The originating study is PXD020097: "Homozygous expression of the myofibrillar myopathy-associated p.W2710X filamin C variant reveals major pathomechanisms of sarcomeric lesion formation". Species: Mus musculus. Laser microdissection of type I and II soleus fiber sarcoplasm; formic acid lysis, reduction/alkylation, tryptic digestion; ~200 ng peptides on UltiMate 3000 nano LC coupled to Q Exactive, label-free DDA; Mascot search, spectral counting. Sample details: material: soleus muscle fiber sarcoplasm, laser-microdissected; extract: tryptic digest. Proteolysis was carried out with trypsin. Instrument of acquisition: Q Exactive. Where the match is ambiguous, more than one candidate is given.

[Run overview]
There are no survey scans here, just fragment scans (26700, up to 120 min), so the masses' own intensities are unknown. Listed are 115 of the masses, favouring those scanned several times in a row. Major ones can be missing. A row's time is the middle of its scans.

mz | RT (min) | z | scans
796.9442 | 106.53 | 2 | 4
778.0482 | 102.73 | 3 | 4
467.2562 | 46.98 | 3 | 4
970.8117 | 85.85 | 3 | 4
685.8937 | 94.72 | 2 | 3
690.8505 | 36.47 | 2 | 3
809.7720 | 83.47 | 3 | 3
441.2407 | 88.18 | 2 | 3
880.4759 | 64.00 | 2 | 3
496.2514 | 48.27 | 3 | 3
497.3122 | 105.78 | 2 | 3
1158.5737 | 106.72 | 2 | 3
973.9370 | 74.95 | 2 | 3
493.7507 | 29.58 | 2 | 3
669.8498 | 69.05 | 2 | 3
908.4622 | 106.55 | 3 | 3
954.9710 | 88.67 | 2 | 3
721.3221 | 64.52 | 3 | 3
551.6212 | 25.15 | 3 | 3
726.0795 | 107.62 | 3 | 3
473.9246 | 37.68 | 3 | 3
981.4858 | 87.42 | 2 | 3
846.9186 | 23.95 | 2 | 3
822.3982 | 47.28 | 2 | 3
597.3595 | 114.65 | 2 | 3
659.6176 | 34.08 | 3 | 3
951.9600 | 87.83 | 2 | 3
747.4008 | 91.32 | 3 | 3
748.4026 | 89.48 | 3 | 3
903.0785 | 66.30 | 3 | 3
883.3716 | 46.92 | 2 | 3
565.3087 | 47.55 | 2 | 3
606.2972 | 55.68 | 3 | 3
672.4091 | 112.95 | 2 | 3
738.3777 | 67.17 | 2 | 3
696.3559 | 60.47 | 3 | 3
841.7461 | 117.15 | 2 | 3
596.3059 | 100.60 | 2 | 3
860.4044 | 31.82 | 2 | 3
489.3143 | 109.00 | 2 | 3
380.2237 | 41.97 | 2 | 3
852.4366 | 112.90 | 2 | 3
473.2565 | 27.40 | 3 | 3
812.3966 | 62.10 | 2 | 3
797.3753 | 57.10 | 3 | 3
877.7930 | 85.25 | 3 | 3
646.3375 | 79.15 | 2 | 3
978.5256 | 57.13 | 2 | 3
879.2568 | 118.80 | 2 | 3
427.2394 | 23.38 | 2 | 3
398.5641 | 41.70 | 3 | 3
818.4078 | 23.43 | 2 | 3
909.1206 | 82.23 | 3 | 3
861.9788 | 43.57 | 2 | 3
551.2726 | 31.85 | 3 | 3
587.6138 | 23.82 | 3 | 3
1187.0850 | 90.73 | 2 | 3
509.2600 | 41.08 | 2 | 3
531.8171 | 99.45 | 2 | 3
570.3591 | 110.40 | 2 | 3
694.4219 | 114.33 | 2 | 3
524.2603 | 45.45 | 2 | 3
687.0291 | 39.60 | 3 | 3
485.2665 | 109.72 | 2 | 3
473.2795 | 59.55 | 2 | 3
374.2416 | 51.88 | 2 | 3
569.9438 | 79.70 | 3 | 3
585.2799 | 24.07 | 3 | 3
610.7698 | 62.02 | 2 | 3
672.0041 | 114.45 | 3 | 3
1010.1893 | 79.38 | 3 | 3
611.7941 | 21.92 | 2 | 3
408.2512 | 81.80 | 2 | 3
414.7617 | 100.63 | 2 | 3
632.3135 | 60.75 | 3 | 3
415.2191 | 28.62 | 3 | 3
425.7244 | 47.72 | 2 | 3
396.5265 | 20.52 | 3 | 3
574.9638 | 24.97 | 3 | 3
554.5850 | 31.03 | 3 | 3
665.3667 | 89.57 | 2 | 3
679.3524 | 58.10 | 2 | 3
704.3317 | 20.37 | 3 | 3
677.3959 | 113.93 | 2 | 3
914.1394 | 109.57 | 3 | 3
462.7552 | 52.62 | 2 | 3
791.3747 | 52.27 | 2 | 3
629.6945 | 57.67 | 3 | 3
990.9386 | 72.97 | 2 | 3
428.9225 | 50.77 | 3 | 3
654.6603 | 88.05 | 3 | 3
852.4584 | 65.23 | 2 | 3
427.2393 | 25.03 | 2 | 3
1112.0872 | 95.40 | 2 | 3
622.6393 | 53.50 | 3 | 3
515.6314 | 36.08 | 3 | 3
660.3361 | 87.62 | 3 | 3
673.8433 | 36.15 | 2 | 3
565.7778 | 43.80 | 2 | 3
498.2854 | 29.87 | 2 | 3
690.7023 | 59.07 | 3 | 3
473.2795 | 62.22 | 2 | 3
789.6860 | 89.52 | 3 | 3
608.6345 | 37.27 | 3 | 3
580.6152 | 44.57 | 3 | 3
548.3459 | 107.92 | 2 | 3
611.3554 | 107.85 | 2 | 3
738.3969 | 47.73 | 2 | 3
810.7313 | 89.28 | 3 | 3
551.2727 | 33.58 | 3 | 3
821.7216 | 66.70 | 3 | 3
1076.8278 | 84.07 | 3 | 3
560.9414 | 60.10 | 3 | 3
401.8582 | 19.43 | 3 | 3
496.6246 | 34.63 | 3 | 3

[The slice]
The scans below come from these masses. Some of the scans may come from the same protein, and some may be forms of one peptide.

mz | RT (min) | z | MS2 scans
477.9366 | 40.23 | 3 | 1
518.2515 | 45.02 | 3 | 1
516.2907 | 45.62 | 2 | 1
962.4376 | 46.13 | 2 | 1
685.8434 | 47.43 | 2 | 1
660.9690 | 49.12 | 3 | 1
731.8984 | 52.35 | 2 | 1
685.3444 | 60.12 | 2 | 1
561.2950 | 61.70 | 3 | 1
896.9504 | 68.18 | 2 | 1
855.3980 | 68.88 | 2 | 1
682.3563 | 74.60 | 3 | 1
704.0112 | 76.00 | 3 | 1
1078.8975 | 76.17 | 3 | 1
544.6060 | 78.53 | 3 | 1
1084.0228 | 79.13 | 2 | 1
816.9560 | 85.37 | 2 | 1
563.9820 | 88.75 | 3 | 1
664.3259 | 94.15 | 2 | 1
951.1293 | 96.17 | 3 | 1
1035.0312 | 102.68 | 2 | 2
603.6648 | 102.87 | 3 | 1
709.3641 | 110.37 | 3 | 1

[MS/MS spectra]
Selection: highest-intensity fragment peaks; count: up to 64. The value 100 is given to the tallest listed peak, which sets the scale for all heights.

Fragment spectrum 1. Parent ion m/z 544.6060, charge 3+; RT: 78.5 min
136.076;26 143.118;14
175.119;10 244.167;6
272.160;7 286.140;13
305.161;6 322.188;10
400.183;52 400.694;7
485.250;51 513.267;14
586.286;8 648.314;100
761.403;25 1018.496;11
Labelled peaks:
136.076: imm Y
175.119: y1
286.140: b2
305.161: y2-NH3
322.188: y2
400.183: b3
485.250: y3
513.267: b4
648.314: y4
761.403: y5
1018.496: y8
Peptide candidates: {"(+57.02)-VENLTEGAIYYFR": 0.75}

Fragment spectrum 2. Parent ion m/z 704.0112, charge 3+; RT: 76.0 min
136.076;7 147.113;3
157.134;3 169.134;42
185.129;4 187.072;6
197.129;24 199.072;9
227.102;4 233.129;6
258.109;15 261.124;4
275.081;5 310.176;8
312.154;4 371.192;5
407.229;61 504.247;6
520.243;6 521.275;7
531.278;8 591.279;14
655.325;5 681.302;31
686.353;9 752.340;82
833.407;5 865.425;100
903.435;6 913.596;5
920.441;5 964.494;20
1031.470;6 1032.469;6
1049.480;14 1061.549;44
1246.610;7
Labelled peaks:
136.076: imm Y
147.113: y1
157.134: int(AL-CO)
169.134: int(PV-CO)
185.129: int(AL)
187.072: int(GE)
197.129: int(PV)
227.102: int(EP)
233.129: int(PY-CO)
258.109: int(GEA)
261.124: int(PY)
275.081: int(C(+57.02)N)
310.176: y2
371.192: int(IGEA)
407.229: y3
504.247: y4-NH3
520.243: b5
521.275: y4
531.278: y9++
591.279: b6
655.325: int(PVIAC(+57.02)N)
681.302: y5
686.353: b7-H2O
752.340: y6
833.407: b8
865.425: y7
920.441: b9
964.494: y8
1031.470: b10-H2O
1032.469: b10-H2O isotope
1049.480: b10
1061.549: y9
Peptide candidates: {"YGIGEALESEPVIAC(+57.02)NPYK": 0.99}

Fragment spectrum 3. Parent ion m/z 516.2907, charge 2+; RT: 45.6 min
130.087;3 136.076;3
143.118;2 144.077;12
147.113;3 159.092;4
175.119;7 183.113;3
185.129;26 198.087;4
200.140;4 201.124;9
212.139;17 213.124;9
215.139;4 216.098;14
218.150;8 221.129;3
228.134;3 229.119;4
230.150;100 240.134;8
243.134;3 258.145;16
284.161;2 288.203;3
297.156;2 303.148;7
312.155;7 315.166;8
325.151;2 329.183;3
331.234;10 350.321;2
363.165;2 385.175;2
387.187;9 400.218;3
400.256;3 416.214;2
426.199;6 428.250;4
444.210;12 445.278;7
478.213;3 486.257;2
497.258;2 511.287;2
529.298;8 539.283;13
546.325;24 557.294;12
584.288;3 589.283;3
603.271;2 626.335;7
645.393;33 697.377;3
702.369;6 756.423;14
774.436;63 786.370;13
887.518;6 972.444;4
Labelled peaks:
130.087: y1-NH3
147.113: y1
185.129: int(IA)
198.087: int(TN-H2O)
200.140: y2-H2O
201.124: y2-NH3
215.139: int(LE-CO)
216.098: int(TN)
218.150: y2
228.134: int(NI)
229.119: int(EV)
230.150: a2
240.134: b2-H2O
243.134: int(LE)
258.145: b2
297.156: int(VTN-H2O)
315.166: int(VTN)
329.183: int(TNI)
331.234: y3
387.187: b3
400.218: int(TNIA)
428.250: y4-NH3
444.210: int(EVTN)
445.278: y4
486.257: b4
529.298: y5-NH3
546.325: y5
645.393: y6
756.423: y7-H2O
774.436: y7
887.518: y8
Peptide candidates: {"(+57.02)-SLEVTNIAK": 0.85}

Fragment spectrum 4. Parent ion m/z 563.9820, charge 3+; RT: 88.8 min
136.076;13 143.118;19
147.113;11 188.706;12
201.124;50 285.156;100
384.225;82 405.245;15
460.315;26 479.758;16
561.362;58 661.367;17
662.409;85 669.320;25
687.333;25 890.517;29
Labelled peaks:
143.118: a1
147.113: y1
201.124: int(VT)
285.156: b2
384.225: b3
460.315: y4
561.362: y5
662.409: y6
669.320: b6-H2O
687.333: b6
890.517: y8
Peptide candidates: {"(+57.02)-INVTDSLDLTTLSIK": 0.75}

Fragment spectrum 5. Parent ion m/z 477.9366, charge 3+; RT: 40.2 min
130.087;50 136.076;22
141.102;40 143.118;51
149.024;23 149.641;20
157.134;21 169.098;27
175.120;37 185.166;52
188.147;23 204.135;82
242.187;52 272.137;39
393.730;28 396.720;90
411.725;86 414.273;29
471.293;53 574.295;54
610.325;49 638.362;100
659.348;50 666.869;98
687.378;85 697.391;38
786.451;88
Labelled peaks: none
Peptide candidates: unknown

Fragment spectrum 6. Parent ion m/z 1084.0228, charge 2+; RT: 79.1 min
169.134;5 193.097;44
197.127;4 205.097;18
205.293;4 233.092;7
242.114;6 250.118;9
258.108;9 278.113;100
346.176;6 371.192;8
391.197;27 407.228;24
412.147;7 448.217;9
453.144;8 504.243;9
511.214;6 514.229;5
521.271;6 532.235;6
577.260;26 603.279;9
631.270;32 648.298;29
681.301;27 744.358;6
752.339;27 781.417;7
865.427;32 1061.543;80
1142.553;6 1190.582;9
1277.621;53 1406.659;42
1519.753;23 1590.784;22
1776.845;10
Relative to scan 2, this peptide measures about 57.02 Da heavier. Shared peaks include that scan's y3, y4, y5, y6, y7 and y9. Shifted by that mass: that scan's b5 to 577.260, b6 to 648.298.
Labelled peaks:
169.134: int(PV-CO)
193.097: a1
197.127: int(PV)
250.118: a2
258.108: int(GEA)
278.113: b2
371.192: int(IGEA)
391.197: b3
407.228: y3
448.217: b4
504.243: y4-NH3
521.271: y4
577.260: b5
648.298: b6
681.301: y5
752.339: y6
865.427: y7
1061.543: y9
1190.582: y10
1277.621: y11
1406.659: y12
1519.753: y13
1590.784: y14
1776.845: y16
Peptide candidates: {"(+57.02)-YGIGEALESEPVIAC(+57.02)NPYK": 0.65}

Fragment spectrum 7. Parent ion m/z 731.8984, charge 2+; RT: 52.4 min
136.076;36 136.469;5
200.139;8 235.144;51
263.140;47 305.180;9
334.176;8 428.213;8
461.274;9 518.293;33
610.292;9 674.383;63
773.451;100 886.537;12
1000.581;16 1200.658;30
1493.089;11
Labelled peaks:
136.076: imm Y
235.144: a2
263.140: b2
305.180: y3
334.176: b3
428.213: int(AENI)
461.274: y4
518.293: y5
674.383: y7
773.451: y8
886.537: y9
1000.581: y10
1200.658: y12
Peptide candidates: {"VYAENIVGVGK(+27.99)ASK": 0.90}

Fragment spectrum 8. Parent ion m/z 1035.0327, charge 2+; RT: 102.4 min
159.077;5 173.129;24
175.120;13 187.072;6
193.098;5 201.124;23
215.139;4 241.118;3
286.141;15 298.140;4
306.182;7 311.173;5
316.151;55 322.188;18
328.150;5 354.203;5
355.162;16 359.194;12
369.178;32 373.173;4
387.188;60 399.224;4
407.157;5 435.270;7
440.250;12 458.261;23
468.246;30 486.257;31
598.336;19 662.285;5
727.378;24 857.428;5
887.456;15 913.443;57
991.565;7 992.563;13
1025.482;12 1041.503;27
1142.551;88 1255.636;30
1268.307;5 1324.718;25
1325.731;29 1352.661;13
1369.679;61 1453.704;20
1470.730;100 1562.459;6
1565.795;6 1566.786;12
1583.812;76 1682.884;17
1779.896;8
Labelled peaks:
159.077: int(DA-CO)
173.129: a2
175.120: y1
187.072: int(DA)
201.124: b2
215.139: int(IT)
286.141: int(DAV)
298.140: b3-H2O
316.151: b3
322.188: y2
359.194: a4
369.178: b4-H2O
387.188: b4
399.224: int(LDAV)
435.270: y3
458.261: a5
468.246: b5-H2O
486.257: b5
598.336: y4
727.378: y5
913.443: y7
1041.503: y8
1142.551: y9
1255.636: y10
1352.661: y11-NH3
1369.679: y11
1470.730: y12
1565.795: y13-H2O
1566.786: y13-NH3
1583.812: y13
1682.884: y14
Peptide candidates: {"SLDAVITNLTQGEEYLFR": 0.99}

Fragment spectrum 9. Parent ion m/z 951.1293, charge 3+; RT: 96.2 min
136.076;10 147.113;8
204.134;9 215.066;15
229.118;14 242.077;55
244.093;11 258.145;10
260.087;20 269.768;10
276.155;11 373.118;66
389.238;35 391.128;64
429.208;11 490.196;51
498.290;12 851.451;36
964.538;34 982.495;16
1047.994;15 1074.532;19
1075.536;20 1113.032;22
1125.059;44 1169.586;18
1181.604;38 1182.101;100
Labelled peaks:
136.076: imm Y
147.113: y1
242.077: b2-H2O
258.145: y2-H2O
260.087: b2
276.155: y2
373.118: b3-H2O
389.238: y3
391.128: b3
490.196: b4
851.451: y7
964.538: y8
1074.532: y19++
1125.059: y20++
1181.604: y21++
1182.101: y21++ isotope
Peptide candidates: {"(+57.02)-DSMVLTWTRPVDDGGAEIEGYILEK": 0.40}

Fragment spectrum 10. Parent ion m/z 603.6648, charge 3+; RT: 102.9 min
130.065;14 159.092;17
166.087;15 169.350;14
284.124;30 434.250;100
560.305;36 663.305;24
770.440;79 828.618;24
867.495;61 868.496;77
Labelled peaks:
159.092: imm W
284.124: b3-H2O
434.250: y9++
560.305: y6
770.440: y8
867.495: y9
Peptide candidates: {"DSVLLVWEPPIIDGGAK": 0.60}

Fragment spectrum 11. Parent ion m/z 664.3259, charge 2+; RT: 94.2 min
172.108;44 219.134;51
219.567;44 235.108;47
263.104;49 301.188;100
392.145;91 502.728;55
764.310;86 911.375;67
Labelled peaks:
219.134: y2
235.108: a2
263.104: b2
392.145: b3
764.310: b7
911.375: b8
Peptide candidates: {"FDEVSADFVVIS": 0.90}

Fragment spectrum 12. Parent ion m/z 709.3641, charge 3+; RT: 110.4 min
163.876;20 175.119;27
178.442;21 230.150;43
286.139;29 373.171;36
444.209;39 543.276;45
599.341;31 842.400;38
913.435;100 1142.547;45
Labelled peaks:
175.119: y1
230.150: a2
286.139: int(DAV)
373.171: b3
444.209: b4
543.276: b5
913.435: y7
1142.547: y9
Peptide candidates: {"(+57.02)-SLDAVITNLTQGEEYLFR": 0.40}

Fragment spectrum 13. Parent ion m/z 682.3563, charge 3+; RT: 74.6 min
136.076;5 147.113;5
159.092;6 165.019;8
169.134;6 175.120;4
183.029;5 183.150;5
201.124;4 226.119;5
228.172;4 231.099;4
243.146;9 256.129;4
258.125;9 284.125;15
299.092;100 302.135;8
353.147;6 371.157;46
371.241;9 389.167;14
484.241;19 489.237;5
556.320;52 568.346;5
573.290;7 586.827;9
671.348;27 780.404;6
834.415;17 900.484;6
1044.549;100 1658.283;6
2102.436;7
Labelled peaks:
136.076: imm Y
159.092: imm W
175.120: y1
201.124: int(SL)
226.119: int(GAP)
243.146: int(NK)
258.125: int(AW)
284.125: b3-H2O
302.135: b3
371.157: b4-H2O
371.241: y3
389.167: b4
484.241: b5-H2O
489.237: int(PIYD)
556.320: y6
573.290: b6
586.827: y11++
671.348: y7
834.415: y8
1044.549: y10
Peptide candidates: {"(+27.99)-SSVSLAWNKPIYDGGAPVR": 0.85}

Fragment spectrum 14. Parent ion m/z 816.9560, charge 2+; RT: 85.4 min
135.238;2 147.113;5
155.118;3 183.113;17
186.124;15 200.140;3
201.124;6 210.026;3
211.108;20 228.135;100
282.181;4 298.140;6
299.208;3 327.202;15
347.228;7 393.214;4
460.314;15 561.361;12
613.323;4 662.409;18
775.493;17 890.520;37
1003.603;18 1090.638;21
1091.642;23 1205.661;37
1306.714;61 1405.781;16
Labelled peaks:
147.113: y1
183.113: int(VT-H2O)
200.140: a2
201.124: int(VT)
211.108: b2-NH3
228.135: b2
299.208: a3
327.202: b3
347.228: y3
460.314: y4
561.361: y5
662.409: y6
775.493: y7
890.520: y8
1003.603: y9
1090.638: y10
1091.642: y10 isotope
1205.661: y11
1306.714: y12
1405.781: y13
Peptide candidates: {"INVTDSLDLTTLSIK": 0.99}

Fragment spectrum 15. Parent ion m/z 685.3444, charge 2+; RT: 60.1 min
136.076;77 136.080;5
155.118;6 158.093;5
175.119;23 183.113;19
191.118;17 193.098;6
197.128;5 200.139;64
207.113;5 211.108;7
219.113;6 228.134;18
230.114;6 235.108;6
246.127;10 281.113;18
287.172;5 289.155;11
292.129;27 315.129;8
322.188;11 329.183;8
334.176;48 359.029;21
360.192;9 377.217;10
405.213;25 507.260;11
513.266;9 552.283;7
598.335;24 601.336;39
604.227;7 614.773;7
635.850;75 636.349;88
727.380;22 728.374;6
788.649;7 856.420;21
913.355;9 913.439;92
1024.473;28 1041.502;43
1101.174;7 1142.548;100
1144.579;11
Compared with scan 8, the neutral mass is about 699.38 Da lighter. The peaks in common include that scan's y1, y2, y4, y5, y7, y8 and y9.
Labelled peaks:
136.076: imm Y
158.093: y1-NH3
175.119: y1
200.139: a2
211.108: b2-NH3
228.134: b2
230.114: int(TQ)
315.129: int(QGE)
322.188: y2
329.183: b3
598.335: y4
727.380: y5
856.420: y6
913.439: y7
1024.473: y8-NH3
1041.502: y8
1142.548: y9
Peptide candidates: {"NLTQGEEYLFR": 0.99}

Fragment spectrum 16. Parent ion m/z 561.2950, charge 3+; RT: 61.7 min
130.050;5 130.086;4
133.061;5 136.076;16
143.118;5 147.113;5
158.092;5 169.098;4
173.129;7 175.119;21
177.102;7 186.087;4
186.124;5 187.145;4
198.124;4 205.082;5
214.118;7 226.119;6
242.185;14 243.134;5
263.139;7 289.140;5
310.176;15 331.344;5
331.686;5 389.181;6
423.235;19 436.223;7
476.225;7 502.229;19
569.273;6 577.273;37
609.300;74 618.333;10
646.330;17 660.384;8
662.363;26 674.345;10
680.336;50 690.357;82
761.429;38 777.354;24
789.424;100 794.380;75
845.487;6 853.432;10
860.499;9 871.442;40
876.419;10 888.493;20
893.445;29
Labelled peaks:
158.092: y1-NH3
175.119: y1
177.102: a1
186.087: int(NA)
186.124: int(VN-CO)
214.118: int(VN)
289.140: b4++
389.181: y7-NH3++
423.235: y3
476.225: b3
577.273: b4
609.300: y5
662.363: a5
680.336: y6
690.357: b5
761.429: a6
777.354: y7-NH3
789.424: b6
794.380: y7
860.499: a7
876.419: y8-NH3
888.493: b7
893.445: y8
Peptide candidates: {"(+57.02)-FRDTIVVNAGETFR": 0.70}

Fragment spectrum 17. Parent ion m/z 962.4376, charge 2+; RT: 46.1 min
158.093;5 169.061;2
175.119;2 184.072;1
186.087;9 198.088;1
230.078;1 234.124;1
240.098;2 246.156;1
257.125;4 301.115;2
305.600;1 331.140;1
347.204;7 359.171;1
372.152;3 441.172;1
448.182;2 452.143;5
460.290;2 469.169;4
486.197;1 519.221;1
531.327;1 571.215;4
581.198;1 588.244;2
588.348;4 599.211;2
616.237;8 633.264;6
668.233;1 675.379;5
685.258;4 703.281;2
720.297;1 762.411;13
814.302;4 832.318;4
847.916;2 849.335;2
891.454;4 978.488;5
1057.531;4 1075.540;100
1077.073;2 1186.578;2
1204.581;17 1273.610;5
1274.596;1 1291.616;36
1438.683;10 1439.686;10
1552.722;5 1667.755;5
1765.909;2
Labelled peaks:
158.093: a2
169.061: b2-NH3
175.119: y1
186.087: b2
230.078: int(DN)
240.098: b3-NH3
246.156: y2
257.125: b3
301.115: int(ADN)
347.204: y3
372.152: b4
448.182: int(ADNF)
460.290: y4
469.169: b5-NH3
486.197: b5
531.327: y5
588.348: y6
616.237: b6-NH3
633.264: b6
675.379: y7
720.297: b7
762.411: y8
832.318: b8-NH3
849.335: b8
891.454: y9
978.488: y10
1057.531: y11-H2O
1075.540: y11
1186.578: y12-H2O
1204.581: y12
1273.610: y13-H2O
1274.596: y13-NH3
1291.616: y13
1438.683: y14
1439.686: y14 isotope
1552.722: y15
1667.755: y16
Peptide candidates: {"NAADNFSEPSESSGAITAR": 0.99}

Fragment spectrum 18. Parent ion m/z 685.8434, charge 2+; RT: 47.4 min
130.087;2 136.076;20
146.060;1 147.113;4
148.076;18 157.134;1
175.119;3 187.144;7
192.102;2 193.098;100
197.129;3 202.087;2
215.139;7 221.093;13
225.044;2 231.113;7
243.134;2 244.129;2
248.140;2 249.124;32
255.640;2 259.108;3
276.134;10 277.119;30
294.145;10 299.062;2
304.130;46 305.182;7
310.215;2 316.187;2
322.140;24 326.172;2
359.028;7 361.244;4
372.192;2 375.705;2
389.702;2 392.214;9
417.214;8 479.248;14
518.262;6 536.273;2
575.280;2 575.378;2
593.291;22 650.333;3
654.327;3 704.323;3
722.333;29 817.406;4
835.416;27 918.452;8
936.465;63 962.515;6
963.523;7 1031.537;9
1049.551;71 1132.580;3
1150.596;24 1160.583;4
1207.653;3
Labelled peaks:
130.087: y1-NH3
136.076: imm Y
147.113: y1
187.144: int(TL-CO)
193.098: a1
197.129: int(TL-H2O)
215.139: int(TL)
221.093: b1
243.134: int(LE)
294.145: a2
304.130: b2-H2O
305.182: y3
316.187: int(TLT)
322.140: b2
392.214: y4
417.214: b3-H2O
479.248: y5
518.262: b4-H2O
536.273: b4
575.280: y6-H2O
593.291: y6
704.323: y7-H2O
722.333: y7
817.406: y8-H2O
835.416: y8
918.452: y9-H2O
936.465: y9
1031.537: y10-H2O
1049.551: y10
1132.580: y11-H2O
1150.596: y11
Peptide candidates: {"(+57.02)-YTLTLENSSGTK": 0.85}

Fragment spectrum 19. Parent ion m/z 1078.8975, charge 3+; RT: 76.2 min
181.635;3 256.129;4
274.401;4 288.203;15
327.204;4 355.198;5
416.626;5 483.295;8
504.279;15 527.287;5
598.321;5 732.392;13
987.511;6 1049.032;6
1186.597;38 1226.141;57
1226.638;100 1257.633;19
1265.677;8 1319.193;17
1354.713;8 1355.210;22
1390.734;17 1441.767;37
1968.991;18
Labelled peaks:
256.129: int(PGT)
288.203: y2
327.204: b4
355.198: int(KPE)
483.295: int(PGTVK)
504.279: y4
527.287: b6
598.321: b7
732.392: y6
1049.032: y18++
1186.597: y10
1226.141: y22++
1226.638: y22++ isotope
1257.633: y11
1319.193: y24++
1354.713: y25++
1355.210: y25++ isotope
1968.991: y17
Peptide candidates: {"VGLGEAASVPGTVKPEDKLEAPELDLDSELR": 0.90}

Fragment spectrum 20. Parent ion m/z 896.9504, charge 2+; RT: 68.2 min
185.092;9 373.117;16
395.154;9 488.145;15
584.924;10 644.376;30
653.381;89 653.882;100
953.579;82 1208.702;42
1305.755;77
Labelled peaks:
185.092: a2
373.117: b3
488.145: b4
644.376: y12-H2O++
653.381: y12++
653.882: y12++ isotope
953.579: y8
1208.702: y11
1305.755: y12
Peptide candidates: {"DPC(+57.02)DPPGTPEAIIVK(+27.99)R": 0.35}

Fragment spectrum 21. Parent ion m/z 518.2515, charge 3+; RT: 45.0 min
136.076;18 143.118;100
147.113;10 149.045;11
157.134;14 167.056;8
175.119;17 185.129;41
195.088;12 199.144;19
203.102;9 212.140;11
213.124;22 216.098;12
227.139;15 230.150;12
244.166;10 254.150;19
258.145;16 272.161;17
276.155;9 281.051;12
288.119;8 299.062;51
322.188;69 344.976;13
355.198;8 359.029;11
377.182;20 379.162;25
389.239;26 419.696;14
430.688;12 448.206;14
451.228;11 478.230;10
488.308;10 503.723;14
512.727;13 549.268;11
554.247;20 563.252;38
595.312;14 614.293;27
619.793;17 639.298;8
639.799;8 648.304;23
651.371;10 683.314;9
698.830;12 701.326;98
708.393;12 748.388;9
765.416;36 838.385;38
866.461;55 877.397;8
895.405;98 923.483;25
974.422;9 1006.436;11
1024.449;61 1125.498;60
Labelled peaks: none
Peptide candidates: none found

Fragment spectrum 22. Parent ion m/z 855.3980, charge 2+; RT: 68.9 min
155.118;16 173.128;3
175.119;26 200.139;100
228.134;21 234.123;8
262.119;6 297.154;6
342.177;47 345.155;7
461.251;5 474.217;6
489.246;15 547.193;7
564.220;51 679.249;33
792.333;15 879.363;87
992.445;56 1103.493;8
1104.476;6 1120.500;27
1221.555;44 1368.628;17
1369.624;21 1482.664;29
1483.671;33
Labelled peaks:
175.119: y1
200.139: a2
228.134: b2
234.123: int(NF-CO)
262.119: int(NF)
342.177: b3
461.251: a4
489.246: b4
547.193: y4-NH3
564.220: y4
679.249: y5
792.333: y6
879.363: y7
992.445: y8
1120.500: y9
1221.555: y10
1368.628: y11
1369.624: y11 isotope
1482.664: y12
1483.671: y12 isotope
Peptide candidates: {"(+57.02)-GINFTQLSIDNC(+57.02)DR": 0.70}

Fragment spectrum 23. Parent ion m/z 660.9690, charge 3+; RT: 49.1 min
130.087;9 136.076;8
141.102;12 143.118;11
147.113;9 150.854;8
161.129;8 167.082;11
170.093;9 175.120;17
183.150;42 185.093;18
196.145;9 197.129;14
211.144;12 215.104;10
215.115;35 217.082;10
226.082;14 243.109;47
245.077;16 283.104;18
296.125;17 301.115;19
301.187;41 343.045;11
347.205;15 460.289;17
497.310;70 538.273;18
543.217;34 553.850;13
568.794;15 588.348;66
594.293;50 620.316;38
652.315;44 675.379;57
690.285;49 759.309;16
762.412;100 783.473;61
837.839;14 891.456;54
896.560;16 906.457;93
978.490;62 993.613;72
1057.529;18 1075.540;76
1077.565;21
Against scan 17, this peptide measures about 57.02 Da heavier. Shared peaks include scan 17's y3, y4, y6, y7, y8, y9, y10 and y11. Moved by the same mass: that scan's b2 to 243.109, b5 to 543.217, b6 to 690.285.
Labelled peaks:
167.082: int(PS-H2O)
175.120: y1
185.093: int(PS)
215.115: a2
217.082: int(SE)
226.082: b2-NH3
243.109: b2
301.115: int(ADN)
347.205: y3
460.289: y4
538.273: y11++
543.217: b5
588.348: y6
675.379: y7
690.285: b6
759.309: b7-H2O
762.412: y8
891.456: y9
978.490: y10
1057.529: y11-H2O
1075.540: y11
Peptide candidates: {"(+57.02)-NAADNFSEPSESSGAITAR": 0.70}

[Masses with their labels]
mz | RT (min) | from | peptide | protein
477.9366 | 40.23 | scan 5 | unassigned | -
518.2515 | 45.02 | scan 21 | unassigned | -
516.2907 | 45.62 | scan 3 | (+57.02)-SLEVTNIAK | Ttn
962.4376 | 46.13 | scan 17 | NAADNFSEPSESSGAITAR | Ttn
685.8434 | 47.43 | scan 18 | (+57.02)-YTLTLENSSGTK | Ttn
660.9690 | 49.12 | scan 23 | (+57.02)-NAADNFSEPSESSGAITAR (uncertain) | Ttn, if the peptide is right
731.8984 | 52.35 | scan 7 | VYAENIVGVGK(+27.99)ASK | Ttn
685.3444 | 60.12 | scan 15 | NLTQGEEYLFR | Ttn
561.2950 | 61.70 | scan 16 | (+57.02)-FRDTIVVNAGETFR (uncertain) | Ttn, if the peptide is right
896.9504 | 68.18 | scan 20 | DPC(+57.02)DPPGTPEAIIVK(+27.99)R (only a guess) | Ttn, if the peptide is right
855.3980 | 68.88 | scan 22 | (+57.02)-GINFTQLSIDNC(+57.02)DR (uncertain) | Ttn, if the peptide is right
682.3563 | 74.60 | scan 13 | (+27.99)-SSVSLAWNKPIYDGGAPVR | Ttn
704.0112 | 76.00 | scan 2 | YGIGEALESEPVIAC(+57.02)NPYK | Ttn
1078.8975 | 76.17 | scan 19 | VGLGEAASVPGTVKPEDKLEAPELDLDSELR | Ttn
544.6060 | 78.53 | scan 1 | (+57.02)-VENLTEGAIYYFR (uncertain) | Ttn, if the peptide is right
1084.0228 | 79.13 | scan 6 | (+57.02)-YGIGEALESEPVIAC(+57.02)NPYK (uncertain) | Ttn, if the peptide is right
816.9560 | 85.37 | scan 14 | INVTDSLDLTTLSIK | Ttn
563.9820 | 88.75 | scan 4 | (+57.02)-INVTDSLDLTTLSIK (uncertain) | Ttn, if the peptide is right
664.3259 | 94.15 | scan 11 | FDEVSADFVVIS | Ttn
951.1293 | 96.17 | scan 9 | (+57.02)-DSMVLTWTRPVDDGGAEIEGYILEK (only a guess) | Ttn, if the peptide is right
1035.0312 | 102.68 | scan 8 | SLDAVITNLTQGEEYLFR | Ttn
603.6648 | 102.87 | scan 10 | DSVLLVWEPPIIDGGAK (uncertain) | Ttn, if the peptide is right
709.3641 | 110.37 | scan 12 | (+57.02)-SLDAVITNLTQGEEYLFR (only a guess) | Ttn, if the peptide is right

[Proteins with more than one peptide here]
- Scans 2, 3, 7, 8, 11, 13, 14, 15, 17, 18 and 19: 11 peptides of Titin (Ttn, A2ASS6). These scans cover residues 24800-24811, 24974-24991, 25065-25079, 25286-25299, 25613-25621, 25790-25820, 26203-26214, 26470-26488, 26671-26689 and 26806-26824 of its 35213 residues. Scans 1, 4, 6, 9, 10, 12, 16, 20, 22 and 23 may belong here too.